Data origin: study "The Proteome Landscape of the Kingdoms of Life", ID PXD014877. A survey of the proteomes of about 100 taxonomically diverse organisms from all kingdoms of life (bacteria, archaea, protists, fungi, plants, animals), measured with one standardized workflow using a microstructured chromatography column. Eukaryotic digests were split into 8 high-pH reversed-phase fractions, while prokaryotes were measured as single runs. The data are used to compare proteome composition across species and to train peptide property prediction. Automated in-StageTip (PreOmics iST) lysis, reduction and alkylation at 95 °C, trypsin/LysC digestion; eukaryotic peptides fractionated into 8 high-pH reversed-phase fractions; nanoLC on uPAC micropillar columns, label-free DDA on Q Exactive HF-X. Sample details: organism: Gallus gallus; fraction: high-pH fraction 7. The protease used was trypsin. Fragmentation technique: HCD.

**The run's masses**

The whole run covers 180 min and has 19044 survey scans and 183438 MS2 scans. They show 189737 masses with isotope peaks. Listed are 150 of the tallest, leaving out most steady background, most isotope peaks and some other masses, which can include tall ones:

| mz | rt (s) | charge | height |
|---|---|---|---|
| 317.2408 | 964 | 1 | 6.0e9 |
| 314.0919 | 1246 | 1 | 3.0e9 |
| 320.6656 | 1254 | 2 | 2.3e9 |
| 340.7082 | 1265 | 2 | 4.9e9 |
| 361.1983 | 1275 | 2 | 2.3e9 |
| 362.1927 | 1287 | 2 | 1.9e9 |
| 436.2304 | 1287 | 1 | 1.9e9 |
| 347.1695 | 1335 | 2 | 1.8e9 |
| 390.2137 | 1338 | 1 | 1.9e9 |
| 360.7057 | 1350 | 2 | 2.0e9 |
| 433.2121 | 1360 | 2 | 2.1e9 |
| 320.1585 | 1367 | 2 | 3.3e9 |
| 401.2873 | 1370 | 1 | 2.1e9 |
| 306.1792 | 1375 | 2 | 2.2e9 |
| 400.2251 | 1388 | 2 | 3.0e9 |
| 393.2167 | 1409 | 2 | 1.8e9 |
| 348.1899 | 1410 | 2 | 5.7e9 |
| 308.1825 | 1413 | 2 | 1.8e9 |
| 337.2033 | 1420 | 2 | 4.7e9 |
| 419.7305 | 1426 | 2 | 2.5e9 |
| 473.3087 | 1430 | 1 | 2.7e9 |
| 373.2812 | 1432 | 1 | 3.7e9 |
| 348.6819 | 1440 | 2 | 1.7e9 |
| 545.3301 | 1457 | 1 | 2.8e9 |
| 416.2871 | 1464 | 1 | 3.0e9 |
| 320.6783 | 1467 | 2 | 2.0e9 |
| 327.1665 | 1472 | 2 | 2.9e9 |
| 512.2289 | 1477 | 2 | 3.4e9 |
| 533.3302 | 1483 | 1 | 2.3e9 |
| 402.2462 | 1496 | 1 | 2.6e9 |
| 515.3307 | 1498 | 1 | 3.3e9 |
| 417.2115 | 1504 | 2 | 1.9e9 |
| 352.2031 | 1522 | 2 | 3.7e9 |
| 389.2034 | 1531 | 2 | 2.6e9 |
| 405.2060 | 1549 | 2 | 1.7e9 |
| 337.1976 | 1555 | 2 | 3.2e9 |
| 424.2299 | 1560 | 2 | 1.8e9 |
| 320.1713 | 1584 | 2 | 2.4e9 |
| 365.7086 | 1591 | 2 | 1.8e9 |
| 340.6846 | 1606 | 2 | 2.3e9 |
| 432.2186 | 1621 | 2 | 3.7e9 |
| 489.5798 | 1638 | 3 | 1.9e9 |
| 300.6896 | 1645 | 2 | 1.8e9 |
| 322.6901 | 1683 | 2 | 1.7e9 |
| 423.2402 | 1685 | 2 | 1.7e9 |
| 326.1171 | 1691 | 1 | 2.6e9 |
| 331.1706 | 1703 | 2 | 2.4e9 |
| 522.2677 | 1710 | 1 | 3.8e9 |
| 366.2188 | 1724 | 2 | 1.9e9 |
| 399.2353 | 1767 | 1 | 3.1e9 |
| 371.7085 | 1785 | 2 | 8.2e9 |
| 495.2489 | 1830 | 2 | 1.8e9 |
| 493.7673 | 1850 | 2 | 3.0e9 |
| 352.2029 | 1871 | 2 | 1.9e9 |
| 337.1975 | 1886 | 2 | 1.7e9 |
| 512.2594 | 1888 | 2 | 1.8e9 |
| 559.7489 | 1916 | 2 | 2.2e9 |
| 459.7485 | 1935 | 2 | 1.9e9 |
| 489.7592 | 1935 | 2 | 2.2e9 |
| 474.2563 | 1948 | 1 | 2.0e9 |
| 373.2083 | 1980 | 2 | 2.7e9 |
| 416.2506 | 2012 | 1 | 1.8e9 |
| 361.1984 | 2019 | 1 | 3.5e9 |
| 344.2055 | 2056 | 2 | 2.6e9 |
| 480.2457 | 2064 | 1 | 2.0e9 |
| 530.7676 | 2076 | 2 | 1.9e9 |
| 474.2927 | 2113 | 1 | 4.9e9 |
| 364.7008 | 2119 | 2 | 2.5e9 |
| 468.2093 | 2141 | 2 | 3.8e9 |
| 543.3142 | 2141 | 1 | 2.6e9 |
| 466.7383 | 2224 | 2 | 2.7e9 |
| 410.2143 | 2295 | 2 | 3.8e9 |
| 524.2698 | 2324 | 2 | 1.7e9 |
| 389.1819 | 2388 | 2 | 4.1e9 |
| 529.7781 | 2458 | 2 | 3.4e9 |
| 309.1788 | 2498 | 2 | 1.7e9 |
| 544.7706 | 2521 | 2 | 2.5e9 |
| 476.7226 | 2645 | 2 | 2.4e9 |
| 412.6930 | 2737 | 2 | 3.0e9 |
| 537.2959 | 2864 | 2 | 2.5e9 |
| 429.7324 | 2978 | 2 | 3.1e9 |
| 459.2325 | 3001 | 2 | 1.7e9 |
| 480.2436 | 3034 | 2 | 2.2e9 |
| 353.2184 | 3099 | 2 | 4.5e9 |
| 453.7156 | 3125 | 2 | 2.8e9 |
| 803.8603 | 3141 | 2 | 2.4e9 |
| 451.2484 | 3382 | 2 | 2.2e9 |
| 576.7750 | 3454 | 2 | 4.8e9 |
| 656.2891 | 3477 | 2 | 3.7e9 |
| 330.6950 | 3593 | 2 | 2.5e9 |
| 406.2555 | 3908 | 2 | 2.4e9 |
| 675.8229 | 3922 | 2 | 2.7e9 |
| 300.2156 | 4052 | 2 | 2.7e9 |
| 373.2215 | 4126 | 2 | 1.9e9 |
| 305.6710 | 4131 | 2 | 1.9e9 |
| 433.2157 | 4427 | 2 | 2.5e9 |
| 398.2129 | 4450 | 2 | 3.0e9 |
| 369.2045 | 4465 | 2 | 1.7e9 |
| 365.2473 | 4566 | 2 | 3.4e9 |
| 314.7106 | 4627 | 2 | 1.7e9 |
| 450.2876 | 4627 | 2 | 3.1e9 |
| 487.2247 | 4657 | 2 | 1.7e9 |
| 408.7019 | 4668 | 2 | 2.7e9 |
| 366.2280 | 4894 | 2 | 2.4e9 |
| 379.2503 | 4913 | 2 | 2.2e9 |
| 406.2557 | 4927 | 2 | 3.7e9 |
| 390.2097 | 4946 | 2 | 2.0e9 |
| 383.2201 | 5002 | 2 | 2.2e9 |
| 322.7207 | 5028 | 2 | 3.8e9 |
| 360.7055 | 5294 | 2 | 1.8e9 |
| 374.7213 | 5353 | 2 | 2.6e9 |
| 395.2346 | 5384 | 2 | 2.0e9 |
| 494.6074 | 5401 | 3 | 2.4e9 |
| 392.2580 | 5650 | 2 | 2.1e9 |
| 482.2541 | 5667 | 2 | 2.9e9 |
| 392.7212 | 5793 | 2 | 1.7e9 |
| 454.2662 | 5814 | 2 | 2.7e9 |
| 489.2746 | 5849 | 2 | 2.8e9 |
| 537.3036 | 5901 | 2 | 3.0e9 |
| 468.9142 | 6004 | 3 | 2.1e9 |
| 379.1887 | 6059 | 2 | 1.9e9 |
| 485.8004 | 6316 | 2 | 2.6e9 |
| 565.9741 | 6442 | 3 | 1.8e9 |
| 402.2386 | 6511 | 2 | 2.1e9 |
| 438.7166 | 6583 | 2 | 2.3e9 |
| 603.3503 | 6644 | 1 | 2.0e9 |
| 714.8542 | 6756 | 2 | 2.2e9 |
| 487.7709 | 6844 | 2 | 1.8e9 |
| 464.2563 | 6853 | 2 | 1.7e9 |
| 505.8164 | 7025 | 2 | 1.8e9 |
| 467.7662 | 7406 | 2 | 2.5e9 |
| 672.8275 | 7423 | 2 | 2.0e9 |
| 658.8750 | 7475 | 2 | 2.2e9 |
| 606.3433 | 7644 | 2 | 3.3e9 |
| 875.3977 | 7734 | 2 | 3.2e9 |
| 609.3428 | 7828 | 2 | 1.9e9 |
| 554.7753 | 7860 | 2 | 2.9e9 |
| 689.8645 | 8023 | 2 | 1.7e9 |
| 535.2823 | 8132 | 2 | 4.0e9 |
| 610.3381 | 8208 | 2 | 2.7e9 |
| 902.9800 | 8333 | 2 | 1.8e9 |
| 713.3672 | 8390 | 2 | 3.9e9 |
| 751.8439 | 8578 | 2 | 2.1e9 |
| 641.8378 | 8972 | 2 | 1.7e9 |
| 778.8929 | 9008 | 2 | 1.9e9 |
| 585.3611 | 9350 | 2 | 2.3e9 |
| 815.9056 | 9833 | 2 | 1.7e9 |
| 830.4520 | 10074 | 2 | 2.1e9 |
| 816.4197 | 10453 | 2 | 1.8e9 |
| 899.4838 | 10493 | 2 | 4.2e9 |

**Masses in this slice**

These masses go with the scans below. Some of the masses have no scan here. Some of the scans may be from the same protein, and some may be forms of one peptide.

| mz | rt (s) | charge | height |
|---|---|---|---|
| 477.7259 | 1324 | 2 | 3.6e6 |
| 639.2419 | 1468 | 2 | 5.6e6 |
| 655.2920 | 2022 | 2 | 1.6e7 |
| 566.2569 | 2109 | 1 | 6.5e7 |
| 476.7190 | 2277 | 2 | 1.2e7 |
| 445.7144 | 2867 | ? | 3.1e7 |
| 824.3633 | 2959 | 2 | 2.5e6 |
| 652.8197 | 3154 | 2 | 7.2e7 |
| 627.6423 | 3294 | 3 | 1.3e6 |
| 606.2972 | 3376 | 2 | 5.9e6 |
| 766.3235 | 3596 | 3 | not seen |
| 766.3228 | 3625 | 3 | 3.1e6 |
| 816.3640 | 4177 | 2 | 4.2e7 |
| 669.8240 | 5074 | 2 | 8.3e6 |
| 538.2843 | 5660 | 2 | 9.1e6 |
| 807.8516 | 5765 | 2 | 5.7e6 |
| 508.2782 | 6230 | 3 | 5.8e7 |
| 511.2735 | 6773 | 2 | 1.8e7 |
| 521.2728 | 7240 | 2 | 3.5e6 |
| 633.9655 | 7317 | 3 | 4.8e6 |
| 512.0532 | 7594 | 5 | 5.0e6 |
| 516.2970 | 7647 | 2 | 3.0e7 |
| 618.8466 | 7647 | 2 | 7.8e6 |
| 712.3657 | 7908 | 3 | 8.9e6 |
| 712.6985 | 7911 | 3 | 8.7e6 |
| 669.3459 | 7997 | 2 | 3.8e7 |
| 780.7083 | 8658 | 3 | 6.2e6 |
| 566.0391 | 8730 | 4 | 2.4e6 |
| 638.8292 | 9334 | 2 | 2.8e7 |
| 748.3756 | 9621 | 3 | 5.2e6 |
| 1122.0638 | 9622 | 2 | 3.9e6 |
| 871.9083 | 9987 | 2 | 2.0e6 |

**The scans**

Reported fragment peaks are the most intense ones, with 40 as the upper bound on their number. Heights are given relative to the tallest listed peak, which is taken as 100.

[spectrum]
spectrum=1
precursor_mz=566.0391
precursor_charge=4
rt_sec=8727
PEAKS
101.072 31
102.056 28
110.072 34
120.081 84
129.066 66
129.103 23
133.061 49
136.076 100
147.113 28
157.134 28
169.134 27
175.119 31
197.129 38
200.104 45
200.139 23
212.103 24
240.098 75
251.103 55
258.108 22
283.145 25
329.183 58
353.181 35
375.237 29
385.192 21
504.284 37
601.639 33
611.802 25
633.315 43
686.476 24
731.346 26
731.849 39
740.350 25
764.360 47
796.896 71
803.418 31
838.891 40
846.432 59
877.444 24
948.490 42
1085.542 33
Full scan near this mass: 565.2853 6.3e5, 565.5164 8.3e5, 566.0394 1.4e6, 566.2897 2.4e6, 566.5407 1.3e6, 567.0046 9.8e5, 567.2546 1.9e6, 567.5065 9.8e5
Peak labels:
- 175.119: y1 +R
- 375.237: y3 +LS
- 504.284: y4 +E
- 633.315: y5 +E
- 764.360: y6 +M
- 877.444: y7 +L
- 948.490: y8 +A
- 1085.542: y9 +H
- 611.802: y10²⁺ +H
- 740.350: y12²⁺ +QE
- 796.896: y13²⁺ +L
- 846.432: y14²⁺ +V
- 258.108: b2 +EQ
- 731.346: y12-H2O²⁺
- 731.849: y12-NH3²⁺
- 240.098: b2-H2O
- 353.181: b3-H2O
- 102.056: a1
- 200.104: int(AQ)
- 101.072: imm Q
- 110.072: imm H
Candidate: EQLAQVLQEHHALMEELSR
Confidence in the match: confident
Alternatives: none
Protein: E3 ubiquitin-protein ligase CHFR (RNF8, A0A8V0ZKU3)

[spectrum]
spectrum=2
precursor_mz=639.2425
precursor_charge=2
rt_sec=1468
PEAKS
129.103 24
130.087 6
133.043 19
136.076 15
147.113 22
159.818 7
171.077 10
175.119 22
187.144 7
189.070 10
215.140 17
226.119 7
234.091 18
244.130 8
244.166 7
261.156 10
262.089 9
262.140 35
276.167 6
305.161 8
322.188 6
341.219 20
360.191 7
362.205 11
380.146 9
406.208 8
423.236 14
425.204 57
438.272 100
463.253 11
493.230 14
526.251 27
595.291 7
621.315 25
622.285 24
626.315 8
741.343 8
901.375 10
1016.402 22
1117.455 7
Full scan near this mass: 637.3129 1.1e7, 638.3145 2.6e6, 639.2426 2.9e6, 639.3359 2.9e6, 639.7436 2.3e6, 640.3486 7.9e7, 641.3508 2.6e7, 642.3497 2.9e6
Peak labels:
- 147.113: y1 +K
- 261.156: y2 +N
- 362.205: y3 +T
- 463.253: y4 +T
- 626.315: y5 +Y
- 741.343: y6 +D
- 901.375: y7 +C(cam)
- 1016.402: y8 +D
- 1117.455: y9 +T
- 262.089: b2 +C(cam)T
- 129.103: y1-H2O
- 130.087: y1-NH3
- 244.130: y2-NH3
- 133.043: a1
- 234.091: a2
- 380.146: int(DYT)
- 136.076: imm Y
Candidate: C(cam)TDC(cam)DYTTNK
Confidence in the match: confident
Alternatives: none
Protein: Zinc finger protein X-linked (ZFX, F1NQX8) (or a close relative)

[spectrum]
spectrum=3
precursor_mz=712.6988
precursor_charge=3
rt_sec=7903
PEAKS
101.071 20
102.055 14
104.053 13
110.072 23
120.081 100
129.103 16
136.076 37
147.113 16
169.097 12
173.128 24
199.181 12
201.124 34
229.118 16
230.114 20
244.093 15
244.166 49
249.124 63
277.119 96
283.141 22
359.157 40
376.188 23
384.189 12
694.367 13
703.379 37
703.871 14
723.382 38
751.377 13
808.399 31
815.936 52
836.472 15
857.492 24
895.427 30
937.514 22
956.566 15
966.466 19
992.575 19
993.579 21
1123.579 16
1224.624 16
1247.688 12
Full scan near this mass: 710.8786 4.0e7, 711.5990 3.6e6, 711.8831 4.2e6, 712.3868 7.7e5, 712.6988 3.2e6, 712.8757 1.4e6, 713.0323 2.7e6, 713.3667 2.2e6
Peak labels:
- 147.113: y1 +K
- 244.166: y2 +P
- 857.492: y7
- 956.566: y8 +V
- 1247.688: y10 +YQ
- 815.936: y14²⁺
- 277.119: b2 +FE
- 376.188: b3 +V
- 129.103: y1-H2O
- 249.124: a2
- 173.128: int(VT-CO)
- 201.124: int(VT)
- 229.118: int(EV)
- 230.114: int(QT)
- 283.141: int(PGQ)
- 384.189: int(PGQT)
- 101.071: imm Q
- 102.055: imm E
- 110.072: imm H
- 120.081: imm F
- 136.076: imm Y
Candidate: FEVEPGQTYQVTVYHLPK as its M+1 isotope
Confidence in the match: probable
Alternatives: none
Protein: Interleukin 17 receptor A (IL17RA, A0A8V0YEM5)

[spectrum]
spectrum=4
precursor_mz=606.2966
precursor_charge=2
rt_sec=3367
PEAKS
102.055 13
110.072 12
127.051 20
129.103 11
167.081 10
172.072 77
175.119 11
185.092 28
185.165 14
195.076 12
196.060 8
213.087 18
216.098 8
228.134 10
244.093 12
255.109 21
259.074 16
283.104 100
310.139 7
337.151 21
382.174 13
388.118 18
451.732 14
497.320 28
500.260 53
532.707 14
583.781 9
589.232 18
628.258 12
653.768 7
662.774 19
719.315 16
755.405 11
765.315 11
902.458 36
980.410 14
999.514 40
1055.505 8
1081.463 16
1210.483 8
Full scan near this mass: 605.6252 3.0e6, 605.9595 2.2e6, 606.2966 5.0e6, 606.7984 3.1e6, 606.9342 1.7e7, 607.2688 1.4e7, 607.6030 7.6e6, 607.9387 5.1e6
Peak labels:
- 175.119: y1 +R
- 902.458: y8
- 451.732: y8²⁺
- 999.514: y9 +P
- 500.260: y9²⁺
- 213.087: b2 +DP
- 310.139: b3 +P
- 195.076: b2-H2O
- 185.092: a2
- 102.055: imm E
Candidate: DPPPEVTEATR
Confidence in the match: probable
Alternatives: none
Protein: Gem nuclear organelle associated protein 7 (GEMIN7, A0A8V0Y3Y1)

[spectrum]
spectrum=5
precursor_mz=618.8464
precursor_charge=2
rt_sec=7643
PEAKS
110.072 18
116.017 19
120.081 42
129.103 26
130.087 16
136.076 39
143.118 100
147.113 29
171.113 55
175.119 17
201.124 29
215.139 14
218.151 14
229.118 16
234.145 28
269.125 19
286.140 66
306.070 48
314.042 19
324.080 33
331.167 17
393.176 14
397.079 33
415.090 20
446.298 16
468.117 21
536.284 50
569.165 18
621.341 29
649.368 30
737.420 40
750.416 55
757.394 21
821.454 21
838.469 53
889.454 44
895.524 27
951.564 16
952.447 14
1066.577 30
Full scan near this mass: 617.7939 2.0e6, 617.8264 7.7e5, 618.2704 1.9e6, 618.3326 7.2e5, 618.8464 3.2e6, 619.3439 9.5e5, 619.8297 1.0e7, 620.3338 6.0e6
Peak labels:
- 147.113: y1 +K
- 234.145: y2 +S
- 446.298: y4 +LV
- 737.420: y6 +YQ
- 838.469: y7 +T
- 1066.577: y9 +DL
- 171.113: b2 +GL
- 286.140: b3 +D
- 129.103: y1-H2O
- 130.087: y1-NH3
- 143.118: a2
- 201.124: int(LD-CO)
- 215.139: int(LT)
- 229.118: int(LD)
- 393.176: int(TYQ)
- 136.076: imm Y
Candidate: GLDLTYQLVSK
Confidence in the match: confident
Alternatives: none
Protein: E3 ubiquitin-protein ligase CHFR (RNF8, A0A8V0ZKU3)

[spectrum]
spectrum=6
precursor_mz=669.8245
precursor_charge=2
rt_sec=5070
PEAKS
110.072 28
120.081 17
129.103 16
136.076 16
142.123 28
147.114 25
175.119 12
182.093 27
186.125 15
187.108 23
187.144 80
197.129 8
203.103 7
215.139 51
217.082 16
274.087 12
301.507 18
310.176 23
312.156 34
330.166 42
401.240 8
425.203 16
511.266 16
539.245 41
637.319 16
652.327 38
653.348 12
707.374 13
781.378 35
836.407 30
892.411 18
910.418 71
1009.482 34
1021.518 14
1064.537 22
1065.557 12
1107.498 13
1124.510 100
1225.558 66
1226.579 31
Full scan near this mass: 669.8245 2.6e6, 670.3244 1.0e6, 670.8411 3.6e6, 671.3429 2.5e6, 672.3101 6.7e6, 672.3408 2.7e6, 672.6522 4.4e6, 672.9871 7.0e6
Peak labels:
- 147.114: y1 +K
- 310.176: y2 +Y
- 425.203: y3 +D
- 539.245: y4 +N
- 652.327: y5 +L
- 781.378: y6 +E
- 910.418: y7 +E
- 1009.482: y8 +V
- 1124.510: y9 +D
- 1225.558: y10 +T
- 215.139: b2 +IT
- 330.166: b3 +D
- 129.103: y1-H2O
- 892.411: y7-H2O
- 197.129: b2-H2O
- 312.156: b3-H2O
- 187.144: a2
- 217.082: int(TD)
- 136.076: imm Y
Candidate: ITDVEELNDYK
Confidence in the match: confident
Alternatives: none
Protein: Crooked neck-like protein 1 (CRNKL1, F1P3Q8)

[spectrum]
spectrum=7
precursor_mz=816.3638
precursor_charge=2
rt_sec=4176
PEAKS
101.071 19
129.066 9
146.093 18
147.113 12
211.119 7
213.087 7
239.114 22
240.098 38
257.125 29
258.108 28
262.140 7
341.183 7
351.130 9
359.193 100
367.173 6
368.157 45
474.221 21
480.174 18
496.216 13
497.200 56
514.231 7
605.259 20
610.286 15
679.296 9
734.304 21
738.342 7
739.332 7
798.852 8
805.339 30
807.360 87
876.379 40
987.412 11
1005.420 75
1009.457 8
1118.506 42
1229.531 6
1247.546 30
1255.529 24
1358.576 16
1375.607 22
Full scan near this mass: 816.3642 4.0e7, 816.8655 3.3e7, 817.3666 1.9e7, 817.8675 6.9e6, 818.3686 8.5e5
Peak labels:
- 147.113: y1 +K
- 262.140: y2 +D
- 359.193: y3 +P
- 474.221: y4 +D
- 605.259: y5 +M
- 734.304: y6 +E
- 805.339: y7 +A
- 876.379: y8 +A
- 1005.420: y9 +E
- 1118.506: y10 +I
- 1247.546: y11 +E
- 1375.607: y12 +Q
- 257.125: b2 +QQ
- 514.231: b4 +QE
- 341.183: y3-H2O
- 987.412: y9-H2O
- 1229.531: y11-H2O
- 1358.576: y12-NH3
- 679.296: y12-H2O²⁺
- 239.114: b2-H2O
- 240.098: b2-NH3
- 367.173: b3-H2O
- 368.157: b3-NH3
- 496.216: b4-H2O
- 497.200: b4-NH3
- 610.286: b5-NH3
- 738.342: b6-H2O
- 739.332: b6-NH3
- 1009.457: b9-H2O
- 1255.529: b11-H2O
- 101.071: a1
- 807.360: precursor-H2O²⁺
- 213.087: int(DP)
- 258.108: int(QE)
Candidate: QQQEIEAAEMDPDK
Confidence in the match: confident
Alternatives: none
Protein: Crooked neck-like protein 1 (CRNKL1, F1P3Q8)

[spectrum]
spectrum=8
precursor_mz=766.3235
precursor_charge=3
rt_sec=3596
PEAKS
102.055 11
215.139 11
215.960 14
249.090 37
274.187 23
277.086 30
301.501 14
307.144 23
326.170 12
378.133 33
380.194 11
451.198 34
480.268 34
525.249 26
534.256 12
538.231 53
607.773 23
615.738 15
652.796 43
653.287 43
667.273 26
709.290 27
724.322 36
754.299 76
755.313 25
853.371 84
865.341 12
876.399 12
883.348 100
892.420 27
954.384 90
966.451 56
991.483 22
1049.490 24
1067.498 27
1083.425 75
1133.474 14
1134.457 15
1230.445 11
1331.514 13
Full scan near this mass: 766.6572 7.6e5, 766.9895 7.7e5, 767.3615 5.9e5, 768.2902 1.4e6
Peak labels:
- 307.144: y2 +C(cam)K
- 451.198: y4 +GS
- 538.231: y5 +S
- 667.273: y6 +E
- 754.299: y7 +S
- 883.348: y8 +E
- 954.384: y9 +A
- 1083.425: y10 +E
- 615.738: y11²⁺ +M(ox)
- 1331.514: y12 +T
- 380.194: b3 +IEH
- 653.287: b6 +EGS
- 724.322: b7 +A
- 853.371: b8 +E
- 966.451: b9 +I
- 1067.498: b10 +T
- 534.256: b10²⁺
- 607.773: b11²⁺ +M(ox)
- 865.341: y8-H2O
- 1049.490: b10-H2O
- 525.249: b10-H2O²⁺
- 215.139: a2
- 249.090: int(TM(ox))
- 277.086: int(M(ox)E)
- 378.133: int(TM(ox)E)
- 102.055: imm E
Candidate: IEHEGSAEITM(ox)EAESESGSC(cam)K
Confidence in the match: confident
Alternatives: none
Protein: Zinc finger protein X-linked (ZFX, F1NQX8)

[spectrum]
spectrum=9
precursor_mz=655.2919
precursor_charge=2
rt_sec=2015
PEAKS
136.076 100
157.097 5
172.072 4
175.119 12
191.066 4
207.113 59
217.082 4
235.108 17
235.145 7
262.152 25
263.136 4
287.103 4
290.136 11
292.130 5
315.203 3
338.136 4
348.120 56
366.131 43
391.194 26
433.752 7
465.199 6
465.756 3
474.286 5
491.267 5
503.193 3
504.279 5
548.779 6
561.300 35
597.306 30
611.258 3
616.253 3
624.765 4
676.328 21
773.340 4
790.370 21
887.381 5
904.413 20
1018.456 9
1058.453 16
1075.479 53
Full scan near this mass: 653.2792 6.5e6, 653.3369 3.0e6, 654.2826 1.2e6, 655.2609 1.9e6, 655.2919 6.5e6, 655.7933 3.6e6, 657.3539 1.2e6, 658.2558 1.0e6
Peak labels:
- 175.119: y1 +R
- 262.152: y2 +S
- 391.194: y3 +E
- 504.279: y4 +I
- 561.300: y5 +G
- 676.328: y6 +D
- 790.370: y7 +N
- 904.413: y8 +N
- 1018.456: y9 +N
- 1075.479: y10 +G
- 235.108: b2 +AY
- 292.130: b3 +G
- 773.340: y7-NH3
- 887.381: y8-NH3
- 1058.453: y10-NH3
- 611.258: y11-NH3²⁺
- 503.193: b5-NH3
- 616.253: b6-H2O
- 207.113: a2
- 172.072: int(GN)
- 217.082: int(ES)
- 136.076: imm Y
Candidate: AYGNNNDGIESR
Confidence in the match: confident
Alternatives: none
Protein: Zinc finger protein X-linked (ZFX, F1NQX8)

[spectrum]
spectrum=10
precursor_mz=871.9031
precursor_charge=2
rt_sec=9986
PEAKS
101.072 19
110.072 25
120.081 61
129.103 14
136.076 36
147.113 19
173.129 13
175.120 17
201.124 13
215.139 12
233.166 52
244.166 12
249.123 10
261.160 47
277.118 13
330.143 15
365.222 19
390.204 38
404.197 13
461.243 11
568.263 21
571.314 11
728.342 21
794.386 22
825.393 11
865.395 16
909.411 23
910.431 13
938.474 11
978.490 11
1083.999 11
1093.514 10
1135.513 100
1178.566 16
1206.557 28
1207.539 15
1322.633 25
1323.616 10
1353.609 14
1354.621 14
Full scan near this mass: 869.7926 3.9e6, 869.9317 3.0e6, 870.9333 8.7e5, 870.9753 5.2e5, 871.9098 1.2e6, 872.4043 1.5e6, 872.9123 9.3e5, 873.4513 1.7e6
Peak labels:
- 147.113: y1 +K
- 794.386: y6
- 909.411: y7 +N(deam)
- 1135.513: y9 +PE
- 568.263: y9²⁺
- 1206.557: y10 +A
- 1353.609: y11 +F
- 261.160: b2 +FL
- 390.204: b3 +E
- 129.103: y1-H2O
- 233.166: a2
- 249.123: int(EF-CO)
- 277.118: int(EF)
- 461.243: int(LEFA)
- 120.081: imm F
- 1354.621: y11 13C
Candidate: FLEFAPEN(deam)C(cam)TSWIK
Confidence in the match: probable
Alternatives: none
Protein: Crooked neck-like protein 1 (CRNKL1, F1P3Q8)

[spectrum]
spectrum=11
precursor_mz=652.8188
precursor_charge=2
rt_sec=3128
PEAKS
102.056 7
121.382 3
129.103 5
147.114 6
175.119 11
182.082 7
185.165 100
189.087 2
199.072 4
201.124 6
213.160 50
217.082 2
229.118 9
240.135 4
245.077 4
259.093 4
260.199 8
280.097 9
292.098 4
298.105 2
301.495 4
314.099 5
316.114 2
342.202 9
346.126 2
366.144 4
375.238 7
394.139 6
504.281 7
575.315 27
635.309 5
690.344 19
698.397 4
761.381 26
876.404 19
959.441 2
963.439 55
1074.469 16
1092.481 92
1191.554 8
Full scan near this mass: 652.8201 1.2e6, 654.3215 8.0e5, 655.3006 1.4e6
Peak labels:
- 175.119: y1 +R
- 375.238: y3 +TV
- 504.281: y4 +E
- 575.315: y5 +A
- 690.344: y6 +D
- 761.381: y7 +A
- 876.404: y8 +D
- 963.439: y9 +S
- 1092.481: y10 +E
- 1191.554: y11 +V
- 213.160: b2 +LV
- 342.202: b3 +E
- 1074.469: y10-H2O
- 185.165: a2
- 189.087: int(ES-CO)
- 199.072: int(ES-H2O)
- 201.124: int(TV)
- 217.082: int(ES)
- 229.118: int(VE)
- 298.105: int(DAE-H2O)
- 316.114: int(DAE)
- 102.056: imm E
Candidate: LVESDADAETVR
Confidence in the match: confident
Alternatives: none
Protein: Crooked neck-like protein 1 (CRNKL1, F1P3Q8)

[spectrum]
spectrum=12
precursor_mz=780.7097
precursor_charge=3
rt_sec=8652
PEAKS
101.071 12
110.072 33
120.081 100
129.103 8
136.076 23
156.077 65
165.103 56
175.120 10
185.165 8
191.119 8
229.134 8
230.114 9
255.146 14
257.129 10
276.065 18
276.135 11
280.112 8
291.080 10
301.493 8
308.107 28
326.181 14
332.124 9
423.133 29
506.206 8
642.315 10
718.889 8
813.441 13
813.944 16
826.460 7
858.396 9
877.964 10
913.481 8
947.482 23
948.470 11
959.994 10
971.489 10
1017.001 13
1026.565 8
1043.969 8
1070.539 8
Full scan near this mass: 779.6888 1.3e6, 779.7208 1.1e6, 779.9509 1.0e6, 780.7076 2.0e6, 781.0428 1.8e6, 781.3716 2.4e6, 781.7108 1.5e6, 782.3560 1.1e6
Peak labels:
- 156.077: y1 +H
- 255.146: y2 +V
- 326.181: y3 +A
- 826.460: y7
- 813.441: y15²⁺
- 877.964: y16²⁺ +E
- 1017.001: y18²⁺ +DY
- 308.107: b2 +FC(cam)
- 423.133: b3 +D
- 718.889: y13-NH3²⁺
- 280.112: a2
- 276.065: int(C(cam)D)
- 101.071: imm Q
- 110.072: imm H
- 120.081: imm F
- 136.076: imm Y
- 813.944: y15²⁺ 13C
Candidate: FC(cam)DYETAEQGLLSHHLLAVH
Confidence in the match: probable
Alternatives: none
Protein: Zinc finger protein X-linked (ZFX, F1NQX8)

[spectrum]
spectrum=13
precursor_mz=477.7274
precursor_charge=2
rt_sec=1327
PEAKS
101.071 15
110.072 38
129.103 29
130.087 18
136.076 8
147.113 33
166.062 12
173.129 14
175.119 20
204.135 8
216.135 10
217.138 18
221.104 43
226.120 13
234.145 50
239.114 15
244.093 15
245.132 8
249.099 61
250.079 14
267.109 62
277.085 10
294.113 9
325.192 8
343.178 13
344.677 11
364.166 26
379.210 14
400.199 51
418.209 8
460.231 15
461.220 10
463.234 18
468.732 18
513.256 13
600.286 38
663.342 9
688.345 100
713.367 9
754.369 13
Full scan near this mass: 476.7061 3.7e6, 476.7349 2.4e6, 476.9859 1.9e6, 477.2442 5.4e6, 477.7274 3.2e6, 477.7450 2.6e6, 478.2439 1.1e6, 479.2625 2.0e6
Peak labels:
- 147.113: y1 +K
- 204.135: y2 +G
- 463.234: y4 +VC(cam)
- 688.345: y6 +PQ
- 344.677: y6²⁺
- 267.109: b2 +EH
- 364.166: b3 +P
- 129.103: y1-H2O
- 130.087: y1-NH3
- 249.099: b2-H2O
- 239.114: a2
- 226.120: int(PQ)
- 101.071: imm Q
- 110.072: imm H
Candidate: EHPQVC(cam)GK
Confidence in the match: confident
Alternatives: none
Protein: TRAF-type zinc finger domain-containing protein 1 (TRAFD1, A0A1D5NZ72)

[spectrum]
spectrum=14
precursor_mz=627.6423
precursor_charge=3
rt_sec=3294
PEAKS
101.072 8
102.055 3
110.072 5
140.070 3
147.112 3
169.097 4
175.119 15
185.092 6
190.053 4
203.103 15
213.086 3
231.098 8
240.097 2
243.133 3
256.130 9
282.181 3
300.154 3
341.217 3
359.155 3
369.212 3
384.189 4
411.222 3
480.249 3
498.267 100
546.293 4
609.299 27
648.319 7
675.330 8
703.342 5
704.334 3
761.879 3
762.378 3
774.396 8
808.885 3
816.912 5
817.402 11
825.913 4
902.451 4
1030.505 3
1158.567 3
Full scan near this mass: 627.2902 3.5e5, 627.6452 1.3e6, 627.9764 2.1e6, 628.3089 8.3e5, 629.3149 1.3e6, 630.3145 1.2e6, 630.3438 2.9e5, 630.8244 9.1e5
Peak labels:
- 175.119: y1 +R
- 546.293: y4 +ELE
- 675.330: y5 +E
- 774.396: y6 +V
- 902.451: y7 +Q
- 1030.505: y8 +Q
- 1158.567: y9 +Q
- 648.319: y10²⁺ +H
- 761.879: y12²⁺ +VQ
- 825.913: y13²⁺ +Q
- 231.098: b2 +TE
- 359.155: b3 +Q
- 703.342: y11-H2O²⁺
- 816.912: y13-H2O²⁺
- 817.402: y13-NH3²⁺
- 213.086: b2-H2O
- 203.103: a2
- 101.072: imm Q
- 102.055: imm E
- 110.072: imm H
- 762.378: y12²⁺ 13C
Candidate: TEQVQHQQQVEELER
Confidence in the match: confident
Alternatives: none
Protein: E3 ubiquitin-protein ligase CHFR (RNF8, A0A8V0ZKU3)

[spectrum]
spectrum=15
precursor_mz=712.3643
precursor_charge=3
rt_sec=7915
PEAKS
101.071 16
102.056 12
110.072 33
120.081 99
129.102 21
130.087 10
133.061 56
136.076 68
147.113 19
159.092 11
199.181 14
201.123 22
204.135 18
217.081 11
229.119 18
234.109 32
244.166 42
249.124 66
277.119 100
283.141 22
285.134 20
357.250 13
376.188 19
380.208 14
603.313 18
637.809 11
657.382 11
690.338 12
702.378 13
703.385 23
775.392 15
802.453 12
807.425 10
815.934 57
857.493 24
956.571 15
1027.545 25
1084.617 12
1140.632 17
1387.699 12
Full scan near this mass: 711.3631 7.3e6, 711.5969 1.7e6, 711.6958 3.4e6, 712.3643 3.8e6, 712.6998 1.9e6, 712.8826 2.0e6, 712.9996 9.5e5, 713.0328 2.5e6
Peak labels:
- 147.113: y1 +K
- 244.166: y2 +P
- 357.250: y3 +L
- 857.493: y7
- 1084.617: y9 +QV
- 815.934: y14²⁺
- 277.119: b2 +FE
- 376.188: b3 +V
- 129.102: y1-H2O
- 130.087: y1-NH3
- 807.425: y14-NH3²⁺
- 249.124: a2
- 201.123: int(VT)
- 229.119: int(EV)
- 283.141: int(PGQ)
- 101.071: imm Q
- 102.056: imm E
- 110.072: imm H
- 120.081: imm F
- 136.076: imm Y
Candidate: FEVEPGQTYQVTVYHLPK
Confidence in the match: confident
Alternatives: none
Protein: Interleukin 17 receptor A (IL17RA, A0A8V0YEM5)

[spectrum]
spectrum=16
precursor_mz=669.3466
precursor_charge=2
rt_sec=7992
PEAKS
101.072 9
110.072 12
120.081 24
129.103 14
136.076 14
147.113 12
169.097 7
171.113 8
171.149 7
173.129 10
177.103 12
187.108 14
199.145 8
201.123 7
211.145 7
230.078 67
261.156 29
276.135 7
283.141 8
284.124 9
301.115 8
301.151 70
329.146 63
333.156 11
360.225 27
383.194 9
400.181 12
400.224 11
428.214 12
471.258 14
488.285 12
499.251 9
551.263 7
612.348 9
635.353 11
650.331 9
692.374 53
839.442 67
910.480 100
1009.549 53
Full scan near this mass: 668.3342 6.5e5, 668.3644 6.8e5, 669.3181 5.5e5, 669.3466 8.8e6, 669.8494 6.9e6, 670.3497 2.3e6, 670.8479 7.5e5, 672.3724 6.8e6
Peak labels:
- 147.113: y1 +K
- 261.156: y3 +GG
- 360.225: y4 +V
- 488.285: y5 +Q
- 635.353: y6 +F
- 692.374: y7 +G
- 839.442: y8 +F
- 910.480: y9 +A
- 1009.549: y10 +V
- 230.078: b3 +GGD
- 329.146: b4 +V
- 428.214: b5 +V
- 499.251: b6 +A
- 129.103: y1-H2O
- 187.108: y2-NH3
- 471.258: y5-NH3
- 301.151: a4
- 171.113: int(VA)
- 171.149: int(VV-CO)
- 199.145: int(VV)
- 276.135: int(FQ)
- 333.156: int(GFQ)
- 101.072: imm Q
- 120.081: imm F
Candidate: GGDVVAFGFQVGGK
Confidence in the match: confident
Alternatives: none
Protein: Gem nuclear organelle associated protein 7 (GEMIN7, A0A8V0Y3Y1)

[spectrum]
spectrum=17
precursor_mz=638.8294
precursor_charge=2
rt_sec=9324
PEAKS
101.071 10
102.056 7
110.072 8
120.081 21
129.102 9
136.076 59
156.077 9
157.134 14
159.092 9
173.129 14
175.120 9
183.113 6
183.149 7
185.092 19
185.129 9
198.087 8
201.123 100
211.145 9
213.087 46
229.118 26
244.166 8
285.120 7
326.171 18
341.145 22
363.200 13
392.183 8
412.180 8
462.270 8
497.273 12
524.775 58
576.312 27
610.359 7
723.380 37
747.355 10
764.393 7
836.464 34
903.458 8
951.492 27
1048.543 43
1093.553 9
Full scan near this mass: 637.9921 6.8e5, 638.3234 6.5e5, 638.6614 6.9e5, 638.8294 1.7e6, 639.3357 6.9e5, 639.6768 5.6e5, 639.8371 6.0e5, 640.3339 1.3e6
Peak labels:
- 175.120: y1 +R
- 363.200: y3 +TS
- 462.270: y4 +V
- 576.312: y5 +N
- 723.380: y6 +F
- 836.464: y7 +L
- 951.492: y8 +D
- 1048.543: y9 +P
- 524.775: y9²⁺
- 229.118: b2 +DI
- 326.171: b3 +P
- 201.123: a2
- 183.149: int(IP-CO)
- 185.092: int(PD-CO)
- 211.145: int(IP)
- 213.087: int(PD)
- 120.081: imm F
Candidate: DIPDLFNVTSR
Confidence in the match: confident
Alternatives: none
Protein: Interleukin 17 receptor A (IL17RA, A0A8V0YEM5)

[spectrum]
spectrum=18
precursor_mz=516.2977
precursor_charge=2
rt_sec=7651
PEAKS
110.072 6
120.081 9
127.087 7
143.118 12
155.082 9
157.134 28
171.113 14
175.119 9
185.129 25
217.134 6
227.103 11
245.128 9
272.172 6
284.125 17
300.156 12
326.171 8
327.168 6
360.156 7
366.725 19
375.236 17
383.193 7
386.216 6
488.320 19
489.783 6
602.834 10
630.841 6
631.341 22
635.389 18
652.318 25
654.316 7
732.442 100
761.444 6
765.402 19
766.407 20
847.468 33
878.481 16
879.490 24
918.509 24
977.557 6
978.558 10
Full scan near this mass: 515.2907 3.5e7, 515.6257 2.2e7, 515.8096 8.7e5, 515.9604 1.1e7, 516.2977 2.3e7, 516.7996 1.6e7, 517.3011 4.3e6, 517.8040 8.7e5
Peak labels:
- 175.119: y1 +R
- 375.236: y3 +LS
- 488.320: y4 +I
- 635.389: y5 +F
- 732.442: y6 +P
- 366.725: y6²⁺
- 847.468: y7 +D
- 918.509: y8 +A
- 185.129: b2 +IA
- 300.156: b3 +D
- 245.128: y2-NH3
- 157.134: a2
- 284.125: int(ADP)
- 360.156: int(DPF)
- 120.081: imm F
Candidate: IADPFILSR
Confidence in the match: confident
Alternatives: none
Protein: Zinc finger protein X-linked (ZFX, F1NQX8)
Likely co-fragmented peptide: LGLGPEVLLHENPR (3+, m/z 515.29): b2 171.113, y2 272.172, y3 386.216, y5 652.318, y6 765.402, y7 878.481, y8 977.557

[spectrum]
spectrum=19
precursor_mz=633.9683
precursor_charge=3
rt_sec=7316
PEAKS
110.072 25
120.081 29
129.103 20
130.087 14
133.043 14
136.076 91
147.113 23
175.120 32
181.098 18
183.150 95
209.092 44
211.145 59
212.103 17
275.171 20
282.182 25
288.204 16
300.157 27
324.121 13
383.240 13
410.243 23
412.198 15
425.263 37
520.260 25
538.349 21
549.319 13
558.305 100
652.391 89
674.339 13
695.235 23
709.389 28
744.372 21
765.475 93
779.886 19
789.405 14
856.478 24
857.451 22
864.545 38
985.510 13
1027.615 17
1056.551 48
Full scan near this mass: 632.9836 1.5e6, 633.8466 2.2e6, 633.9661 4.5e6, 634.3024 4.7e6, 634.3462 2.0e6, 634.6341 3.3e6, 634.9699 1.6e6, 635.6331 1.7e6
Peak labels:
- 175.120: y1 +R
- 288.204: y2 +I
- 425.263: y3 +H
- 538.349: y4 +L
- 652.391: y5 +N
- 765.475: y6 +I
- 383.240: y6²⁺
- 864.545: y7 +V
- 1027.615: y8 +Y
- 674.339: y10²⁺ +C(cam)C(cam)
- 779.886: y12²⁺ +PN
- 520.260: y12³⁺
- 209.092: b2-H2O
- 324.121: b3-H2O
- 212.103: int(PN)
- 695.235: int(PNC(cam)C(cam)Y)
- 110.072: imm H
- 133.043: imm C(cam)
- 136.076: imm Y
Candidate: EPDPNC(cam)C(cam)YVINLHIR
Confidence in the match: confident
Alternatives: none
Protein: Interleukin 17 receptor A (IL17RA, A0A8V0YEM5)
Likely co-fragmented peptide: PLAQLADPWQK (2+, m/z 633.85): y1 147.113, b2 211.145, y2 275.171, b3 282.182, b4 410.243, y4 558.305, b7 709.389, y6 744.372, y7 857.451, y8 985.510, y9 1056.551

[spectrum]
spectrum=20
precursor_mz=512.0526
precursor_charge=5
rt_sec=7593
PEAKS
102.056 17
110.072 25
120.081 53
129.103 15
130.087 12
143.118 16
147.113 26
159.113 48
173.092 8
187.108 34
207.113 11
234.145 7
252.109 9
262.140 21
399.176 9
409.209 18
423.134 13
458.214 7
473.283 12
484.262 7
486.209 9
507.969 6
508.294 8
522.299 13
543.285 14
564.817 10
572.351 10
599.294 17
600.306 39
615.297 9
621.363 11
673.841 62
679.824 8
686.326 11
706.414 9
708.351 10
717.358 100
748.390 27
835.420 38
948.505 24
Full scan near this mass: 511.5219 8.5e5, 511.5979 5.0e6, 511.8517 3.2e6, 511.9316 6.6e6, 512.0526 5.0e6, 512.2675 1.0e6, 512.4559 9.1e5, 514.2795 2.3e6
Peak labels:
- 147.113: y1 +K
- 234.145: y2 +S
- 564.817: y10²⁺
- 621.363: y11²⁺ +L
- 706.414: y13²⁺ +GL
- 423.134: b3 +FC(cam)D
- 129.103: y1-H2O
- 130.087: y1-NH3
- 102.056: imm E
- 110.072: imm H
- 120.081: imm F
Candidate: FC(cam)DYETAEQGLLSHHLLAVHSK as its M+1 isotope
Confidence in the match: probable
Alternatives: none
Protein: Zinc finger protein X-linked (ZFX, F1NQX8)

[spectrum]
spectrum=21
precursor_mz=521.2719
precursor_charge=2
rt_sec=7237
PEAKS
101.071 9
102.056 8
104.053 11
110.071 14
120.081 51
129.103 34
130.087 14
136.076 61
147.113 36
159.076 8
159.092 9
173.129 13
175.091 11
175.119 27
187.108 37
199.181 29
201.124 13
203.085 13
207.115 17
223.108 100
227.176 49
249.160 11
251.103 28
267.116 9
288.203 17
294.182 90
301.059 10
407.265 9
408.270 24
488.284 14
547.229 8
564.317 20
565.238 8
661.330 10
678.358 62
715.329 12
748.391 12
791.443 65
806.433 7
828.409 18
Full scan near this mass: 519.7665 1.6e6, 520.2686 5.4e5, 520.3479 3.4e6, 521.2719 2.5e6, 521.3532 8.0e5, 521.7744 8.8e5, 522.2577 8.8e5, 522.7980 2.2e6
Peak labels:
- 175.119: y1 +R
- 288.203: y2 +L
- 564.317: y4 +FE
- 678.358: y5 +N
- 791.443: y6 +I
- 251.103: b2 +SY
- 661.330: y5-NH3
- 223.108: a2
- 102.056: imm E
- 120.081: imm F
- 136.076: imm Y
Candidate: SYINFELR
Confidence in the match: confident
Alternatives: none
Protein: Crooked neck-like protein 1 (CRNKL1, F1P3Q8)

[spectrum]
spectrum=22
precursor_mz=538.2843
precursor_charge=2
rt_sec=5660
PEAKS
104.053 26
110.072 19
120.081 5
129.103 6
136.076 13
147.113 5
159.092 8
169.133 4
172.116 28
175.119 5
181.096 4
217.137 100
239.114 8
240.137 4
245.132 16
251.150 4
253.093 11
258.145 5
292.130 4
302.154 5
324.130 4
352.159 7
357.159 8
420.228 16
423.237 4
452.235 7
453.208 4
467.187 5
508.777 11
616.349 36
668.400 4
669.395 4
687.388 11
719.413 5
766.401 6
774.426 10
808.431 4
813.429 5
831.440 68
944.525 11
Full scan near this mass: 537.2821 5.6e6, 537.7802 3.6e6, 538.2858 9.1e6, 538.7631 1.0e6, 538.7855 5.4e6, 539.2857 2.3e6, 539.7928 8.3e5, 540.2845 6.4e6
Peak labels:
- 147.113: y1 +K
- 420.228: y3 +C(cam)L
- 616.349: y5 +PV
- 687.388: y6 +A
- 774.426: y7 +S
- 831.440: y8 +G
- 944.525: y9 +L
- 245.132: b2 +ML
- 302.154: b3 +G
- 129.103: y1-H2O
- 813.429: y8-H2O
- 217.137: a2
- 240.137: int(LGS-H2O)
- 258.145: int(LGS)
- 357.159: int(PVC(cam))
- 104.053: imm M
Candidate: MLGSAPVC(cam)LK
Confidence in the match: confident
Alternatives: none
Protein: Interleukin 17 receptor A (IL17RA, A0A8V0YEM5)

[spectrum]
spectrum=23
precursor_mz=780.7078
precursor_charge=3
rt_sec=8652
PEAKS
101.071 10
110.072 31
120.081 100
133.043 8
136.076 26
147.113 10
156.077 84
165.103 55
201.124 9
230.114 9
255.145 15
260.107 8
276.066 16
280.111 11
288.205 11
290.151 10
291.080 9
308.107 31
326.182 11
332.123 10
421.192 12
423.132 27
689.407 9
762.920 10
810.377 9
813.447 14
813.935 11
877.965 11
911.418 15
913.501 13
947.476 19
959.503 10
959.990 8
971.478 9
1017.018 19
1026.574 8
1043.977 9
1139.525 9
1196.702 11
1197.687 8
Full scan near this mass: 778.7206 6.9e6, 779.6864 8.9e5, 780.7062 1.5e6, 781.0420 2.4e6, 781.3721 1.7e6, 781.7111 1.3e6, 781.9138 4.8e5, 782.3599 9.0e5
The same precursor as scan 12 and at about the same time. Shared peaks include that scan's b2, b3, y1, y2, y3, y15²⁺, y16²⁺ and y18²⁺.
Peak labels:
- 156.077: y1 +H
- 255.145: y2 +V
- 326.182: y3 +A
- 689.407: y6 +HLL
- 913.501: y8 +SH
- 1026.574: y9 +L
- 1196.702: y11 +GL
- 762.920: y14²⁺ +AEQ
- 813.447: y15²⁺ +T
- 877.965: y16²⁺ +E
- 959.503: y17²⁺ +Y
- 1017.018: y18²⁺ +D
- 308.107: b2 +FC(cam)
- 423.132: b3 +D
- 280.111: a2
- 201.124: int(LS)
- 276.066: int(C(cam)D)
- 101.071: imm Q
- 110.072: imm H
- 120.081: imm F
- 133.043: imm C(cam)
- 136.076: imm Y
Candidate: FC(cam)DYETAEQGLLSHHLLAVH
Confidence in the match: confident
Alternatives: none
Protein: Zinc finger protein X-linked (ZFX, F1NQX8)

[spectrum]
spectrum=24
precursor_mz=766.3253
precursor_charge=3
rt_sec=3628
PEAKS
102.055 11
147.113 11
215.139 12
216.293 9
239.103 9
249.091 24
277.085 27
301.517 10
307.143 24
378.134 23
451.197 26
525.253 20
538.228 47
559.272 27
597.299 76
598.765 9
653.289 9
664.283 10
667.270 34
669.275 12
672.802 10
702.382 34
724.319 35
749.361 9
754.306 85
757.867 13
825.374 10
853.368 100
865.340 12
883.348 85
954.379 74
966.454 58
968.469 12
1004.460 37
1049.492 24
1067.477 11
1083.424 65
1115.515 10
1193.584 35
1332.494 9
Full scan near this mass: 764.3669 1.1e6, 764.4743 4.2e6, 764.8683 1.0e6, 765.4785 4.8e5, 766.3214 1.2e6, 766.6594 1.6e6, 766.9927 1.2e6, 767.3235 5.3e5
The same precursor as scan 8. Shared peaks include that scan's y2, y4, y5, y6, y7, y8, y9 and y10.
Peak labels:
- 147.113: y1 +K
- 307.143: y2 +C(cam)
- 451.197: y4 +GS
- 538.228: y5 +S
- 667.270: y6 +E
- 754.306: y7 +S
- 883.348: y8 +E
- 954.379: y9 +A
- 1083.424: y10 +E
- 653.289: b6
- 724.319: b7 +A
- 853.368: b8 +E
- 966.454: b9 +I
- 865.340: y8-H2O
- 1049.492: b10-H2O
- 525.253: b10-H2O²⁺
- 598.765: b11-H2O²⁺
- 215.139: a2
- 825.374: a8
- 249.091: int(TM(ox))
- 277.085: int(M(ox)E)
- 378.134: int(TM(ox)E)
- 102.055: imm E
Candidate: IEHEGSAEITM(ox)EAESESGSC(cam)K
Confidence in the match: confident
Alternatives: none
Protein: Zinc finger protein X-linked (ZFX, F1NQX8)

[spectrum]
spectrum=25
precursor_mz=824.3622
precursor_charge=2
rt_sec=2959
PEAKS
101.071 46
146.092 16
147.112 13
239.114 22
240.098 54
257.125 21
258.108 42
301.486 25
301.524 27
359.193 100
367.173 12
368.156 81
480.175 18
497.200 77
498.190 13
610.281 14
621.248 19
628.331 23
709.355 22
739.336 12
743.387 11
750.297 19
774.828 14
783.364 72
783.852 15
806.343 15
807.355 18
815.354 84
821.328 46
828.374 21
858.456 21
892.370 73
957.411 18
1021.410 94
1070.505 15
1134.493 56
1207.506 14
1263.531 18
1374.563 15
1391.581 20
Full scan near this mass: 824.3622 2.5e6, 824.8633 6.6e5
Compared with scan 7, this peptide measures about 16.00 Da heavier. Shared peaks include scan 7's b2, y1 and y3. Shifted by that mass: scan 7's y5 to 621.248, y6 to 750.297, y7 to 821.328, y8 to 892.370, y9 to 1021.410.
Peak labels:
- 147.112: y1 +K
- 359.193: y3 +PD
- 621.248: y5 +M(ox)D
- 750.297: y6 +E
- 821.328: y7 +A
- 892.370: y8 +A
- 1021.410: y9 +E
- 1134.493: y10 +I
- 1263.531: y11 +E
- 1391.581: y12 +Q
- 257.125: b2 +QQ
- 828.374: y8-CH4SO
- 957.411: y9-CH4SO
- 1374.563: y12-NH3
- 239.114: b2-H2O
- 240.098: b2-NH3
- 367.173: b3-H2O
- 368.156: b3-NH3
- 497.200: b4-NH3
- 610.281: b5-NH3
- 739.336: b6-NH3
- 101.071: a1
- 815.354: precursor-H2O²⁺
- 258.108: int(QE)
Candidate: QQQEIEAAEM(ox)DPDK
Confidence in the match: confident
Alternatives: none
Protein: Crooked neck-like protein 1 (CRNKL1, F1P3Q8)

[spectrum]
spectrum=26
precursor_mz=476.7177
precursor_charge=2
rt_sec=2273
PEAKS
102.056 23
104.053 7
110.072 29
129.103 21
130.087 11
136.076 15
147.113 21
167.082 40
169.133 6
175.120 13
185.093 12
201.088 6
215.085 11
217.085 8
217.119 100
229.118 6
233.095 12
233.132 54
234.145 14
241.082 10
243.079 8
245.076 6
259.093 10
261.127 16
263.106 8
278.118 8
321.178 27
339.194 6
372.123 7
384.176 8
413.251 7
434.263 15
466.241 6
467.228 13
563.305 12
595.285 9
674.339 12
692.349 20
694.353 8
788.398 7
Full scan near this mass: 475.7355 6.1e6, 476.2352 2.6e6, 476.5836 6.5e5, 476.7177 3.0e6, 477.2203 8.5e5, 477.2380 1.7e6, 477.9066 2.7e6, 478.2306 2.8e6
Peak labels:
- 147.113: y1 +K
- 234.145: y2 +S
- 321.178: y3 +S
- 434.263: y4 +L
- 563.305: y5 +E
- 692.349: y6 +E
- 129.103: y1-H2O
- 130.087: y1-NH3
- 217.119: y2-NH3
- 674.339: y6-H2O
- 243.079: b2-H2O
- 372.123: b3-H2O
- 102.056: a1
- 233.095: a2
- 241.082: int(EE-H2O)
- 259.093: int(EE)
- 104.053: imm M
Candidate: EMEELSSK
Confidence in the match: confident
Alternatives: none
Protein: Interleukin 17 receptor A (IL17RA, A0A8V0YEM5)

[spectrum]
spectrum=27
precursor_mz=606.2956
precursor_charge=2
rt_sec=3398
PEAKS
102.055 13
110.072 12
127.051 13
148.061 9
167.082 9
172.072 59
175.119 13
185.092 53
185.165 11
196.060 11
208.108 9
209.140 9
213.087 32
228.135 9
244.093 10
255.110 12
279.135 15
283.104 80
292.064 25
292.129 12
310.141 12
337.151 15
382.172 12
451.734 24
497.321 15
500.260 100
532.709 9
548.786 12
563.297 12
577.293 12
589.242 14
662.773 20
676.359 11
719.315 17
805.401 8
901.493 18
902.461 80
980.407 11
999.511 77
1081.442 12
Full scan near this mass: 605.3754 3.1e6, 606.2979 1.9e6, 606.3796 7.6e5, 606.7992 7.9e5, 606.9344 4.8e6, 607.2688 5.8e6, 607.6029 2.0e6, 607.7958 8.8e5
Same precursor as scan 4. Shared peaks include scan 4's b2, b3, y1, y8, y8²⁺, y9 and y9²⁺.
Peak labels:
- 175.119: y1 +R
- 577.293: y5
- 676.359: y6 +V
- 805.401: y7 +E
- 902.461: y8 +P
- 451.734: y8²⁺
- 999.511: y9 +P
- 500.260: y9²⁺
- 548.786: y10²⁺ +P
- 213.087: b2 +DP
- 310.141: b3 +P
- 292.129: b3-H2O
- 185.092: a2
- 102.055: imm E
Candidate: DPPPEVTEATR
Confidence in the match: probable
Alternatives: none
Protein: Gem nuclear organelle associated protein 7 (GEMIN7, A0A8V0Y3Y1)

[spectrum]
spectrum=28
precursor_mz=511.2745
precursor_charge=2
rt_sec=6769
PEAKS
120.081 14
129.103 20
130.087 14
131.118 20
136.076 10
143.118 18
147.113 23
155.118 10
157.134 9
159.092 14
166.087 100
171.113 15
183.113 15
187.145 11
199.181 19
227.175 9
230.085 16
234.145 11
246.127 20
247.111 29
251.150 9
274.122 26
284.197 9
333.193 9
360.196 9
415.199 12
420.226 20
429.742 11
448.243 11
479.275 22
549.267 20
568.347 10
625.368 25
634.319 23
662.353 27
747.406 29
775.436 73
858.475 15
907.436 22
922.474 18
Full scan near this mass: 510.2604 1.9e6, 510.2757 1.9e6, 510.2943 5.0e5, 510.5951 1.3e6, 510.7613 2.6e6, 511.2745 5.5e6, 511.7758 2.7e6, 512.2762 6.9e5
Peak labels:
- 147.113: y1 +K
- 333.193: y2 +W
- 420.226: y3 +S
- 549.267: y4 +E
- 662.353: y5 +L
- 775.436: y6 +L
- 922.474: y7 +M(ox)
- 247.111: b2 +VM(ox)
- 360.196: b3 +L
- 129.103: y1-H2O
- 130.087: y1-NH3
- 858.475: y7-CH4SO
- 183.113: b2-CH4SO
- 479.275: precursor-CH4SO²⁺
- 159.092: imm W
Candidate: VM(ox)LLESWK
Confidence in the match: confident
Alternatives: none
Protein: Crooked neck-like protein 1 (CRNKL1, F1P3Q8)

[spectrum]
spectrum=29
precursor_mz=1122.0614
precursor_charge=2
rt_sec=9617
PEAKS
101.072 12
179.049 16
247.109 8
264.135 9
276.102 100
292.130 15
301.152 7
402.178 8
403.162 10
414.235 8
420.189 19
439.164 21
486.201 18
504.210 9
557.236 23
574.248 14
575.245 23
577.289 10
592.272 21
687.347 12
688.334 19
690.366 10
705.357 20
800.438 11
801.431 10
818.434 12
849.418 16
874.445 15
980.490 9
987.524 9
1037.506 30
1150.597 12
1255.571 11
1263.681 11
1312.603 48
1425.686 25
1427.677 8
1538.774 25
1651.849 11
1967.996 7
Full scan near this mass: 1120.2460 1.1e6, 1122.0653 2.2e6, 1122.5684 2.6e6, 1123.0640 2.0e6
Peak labels:
- 179.049: y1 +C(cam)
- 276.102: y2 +P
- 439.164: y3 +Y
- 849.418: y7
- 1255.571: y11
- 1312.603: y12 +G
- 1425.686: y13 +I
- 1538.774: y14 +I
- 1651.849: y15 +I
- 292.130: b2 +QY
- 420.189: b3 +Q
- 592.272: b5 +TA
- 705.357: b6 +I
- 818.434: b7 +I
- 402.178: b3-H2O
- 403.162: b3-NH3
- 504.210: b4-NH3
- 575.245: b5-NH3
- 687.347: b6-H2O
- 688.334: b6-NH3
- 800.438: b7-H2O
- 101.072: a1
- 264.135: a2
- 301.152: int(QTA)
- 414.235: int(QTAI)
Candidate: QYQTAIIIGPDGHPLTVYPC(cam)
Confidence in the match: confident
Alternatives: none
Protein: Zinc finger protein X-linked (ZFX, F1NQX8) (or a close relative)

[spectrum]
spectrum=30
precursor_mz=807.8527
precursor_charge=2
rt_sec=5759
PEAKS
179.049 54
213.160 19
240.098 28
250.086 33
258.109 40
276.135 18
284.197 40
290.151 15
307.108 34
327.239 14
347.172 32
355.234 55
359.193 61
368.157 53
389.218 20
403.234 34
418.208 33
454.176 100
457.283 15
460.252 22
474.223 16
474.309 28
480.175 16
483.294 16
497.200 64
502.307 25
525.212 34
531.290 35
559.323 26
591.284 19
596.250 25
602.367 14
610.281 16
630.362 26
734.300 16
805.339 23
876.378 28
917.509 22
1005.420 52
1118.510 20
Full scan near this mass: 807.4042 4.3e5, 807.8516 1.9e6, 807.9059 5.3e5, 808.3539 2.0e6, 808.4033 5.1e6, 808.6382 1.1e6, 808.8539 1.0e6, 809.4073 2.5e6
Against scan 7, this peptide measures about 17.02 Da lighter. The peaks in common include scan 7's y3, y4, y6, y7, y8, y9 and y10. Shifted by that mass: scan 7's b2 to 240.098, b4 to 497.200.
Peak labels:
- 359.193: y3 +PDK
- 474.223: y4 +D
- 734.300: y6 +EM
- 805.339: y7 +A
- 876.378: y8 +A
- 1005.420: y9 +E
- 1118.510: y10 +I
- 240.098: b2 +(pyro)-QQ
- 368.157: b3 +Q
- 497.200: b4 +E
- 610.281: b5 +I
- 480.175: b4-NH3
Candidate: (pyro)-QQQEIEAAEMDPDK
Confidence in the match: confident
Alternatives: none
Protein: Crooked neck-like protein 1 (CRNKL1, F1P3Q8)

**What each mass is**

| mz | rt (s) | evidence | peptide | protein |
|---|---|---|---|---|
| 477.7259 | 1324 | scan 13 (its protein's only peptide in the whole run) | EHPQVC(cam)GK | TRAFD1 (rests on one peptide) |
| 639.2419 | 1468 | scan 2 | C(cam)TDC(cam)DYTTNK | ZFX (or a close relative) |
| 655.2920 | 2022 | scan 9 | AYGNNNDGIESR | ZFX |
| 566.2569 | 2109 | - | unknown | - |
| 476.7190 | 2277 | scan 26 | EMEELSSK | IL17RA |
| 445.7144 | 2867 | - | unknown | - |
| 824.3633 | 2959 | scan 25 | QQQEIEAAEM(ox)DPDK | CRNKL1 |
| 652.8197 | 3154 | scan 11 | LVESDADAETVR | CRNKL1 |
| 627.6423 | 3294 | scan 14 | TEQVQHQQQVEELER | RNF8 |
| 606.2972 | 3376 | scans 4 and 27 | DPPPEVTEATR | GEMIN7 |
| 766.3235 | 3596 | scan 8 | IEHEGSAEITM(ox)EAESESGSC(cam)K | ZFX |
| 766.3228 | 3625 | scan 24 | IEHEGSAEITM(ox)EAESESGSC(cam)K | ZFX |
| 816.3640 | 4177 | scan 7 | QQQEIEAAEMDPDK | CRNKL1 |
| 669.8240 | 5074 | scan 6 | ITDVEELNDYK | CRNKL1 |
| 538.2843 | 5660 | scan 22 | MLGSAPVC(cam)LK | IL17RA |
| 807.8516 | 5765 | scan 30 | (pyro)-QQQEIEAAEMDPDK | CRNKL1 |
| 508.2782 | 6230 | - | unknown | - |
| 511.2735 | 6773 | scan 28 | VM(ox)LLESWK | CRNKL1 |
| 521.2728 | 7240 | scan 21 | SYINFELR | CRNKL1 |
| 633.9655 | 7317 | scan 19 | EPDPNC(cam)C(cam)YVINLHIR | IL17RA |
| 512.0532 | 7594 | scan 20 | FC(cam)DYETAEQGLLSHHLLAVHSK as its M+1 isotope | ZFX |
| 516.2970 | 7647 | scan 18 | IADPFILSR | ZFX |
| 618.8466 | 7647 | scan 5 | GLDLTYQLVSK | RNF8 |
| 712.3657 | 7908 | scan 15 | FEVEPGQTYQVTVYHLPK | IL17RA |
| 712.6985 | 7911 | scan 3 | FEVEPGQTYQVTVYHLPK as its M+1 isotope | IL17RA |
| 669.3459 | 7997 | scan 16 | GGDVVAFGFQVGGK | GEMIN7 |
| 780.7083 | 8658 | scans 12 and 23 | FC(cam)DYETAEQGLLSHHLLAVH | ZFX |
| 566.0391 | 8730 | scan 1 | EQLAQVLQEHHALMEELSR | RNF8 |
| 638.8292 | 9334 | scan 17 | DIPDLFNVTSR | IL17RA |
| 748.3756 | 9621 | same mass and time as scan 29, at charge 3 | QYQTAIIIGPDGHPLTVYPC(cam) | ZFX (or a close relative) |
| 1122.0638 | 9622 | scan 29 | QYQTAIIIGPDGHPLTVYPC(cam) | ZFX (or a close relative) |
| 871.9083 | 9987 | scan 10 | FLEFAPEN(deam)C(cam)TSWIK | CRNKL1 |

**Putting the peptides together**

- Scans 1, 5 and 14: 3 peptides of E3 ubiquitin-protein ligase CHFR (RNF8, A0A8V0ZKU3). These scans cover residues 36-46, 296-310 and 333-351 of its 490 residues.
- Scans 2, 8, 9, 12, 18, 20, 23, 24 and 29: 7 peptides of Zinc finger protein X-linked (ZFX, F1NQX8). These scans cover residues 216-236, 351-362, 396-415, 447-456, 512-533 and 688-696 of its 794 residues. 2 of the peptides could also come from a close relative.
- Scans 3, 15, 17, 19, 22 and 26: 5 peptides of Interleukin 17 receptor A (IL17RA, A0A8V0YEM5). These scans cover residues 150-167, 428-435, 451-460, 504-514 and 618-632 of its 855 residues.
- Scans 4, 16 and 27: 2 peptides of Gem nuclear organelle associated protein 7 (GEMIN7, A0A8V0Y3Y1). These scans cover residues 45-55 and 135-148 of its 148 residues.
- Scans 6, 7, 10, 11, 21, 25, 28 and 30: 6 peptides of Crooked neck-like protein 1 (CRNKL1, F1P3Q8). These scans cover residues 52-62, 186-193, 338-349, 470-483, 590-597 and 666-679 of its 686 residues.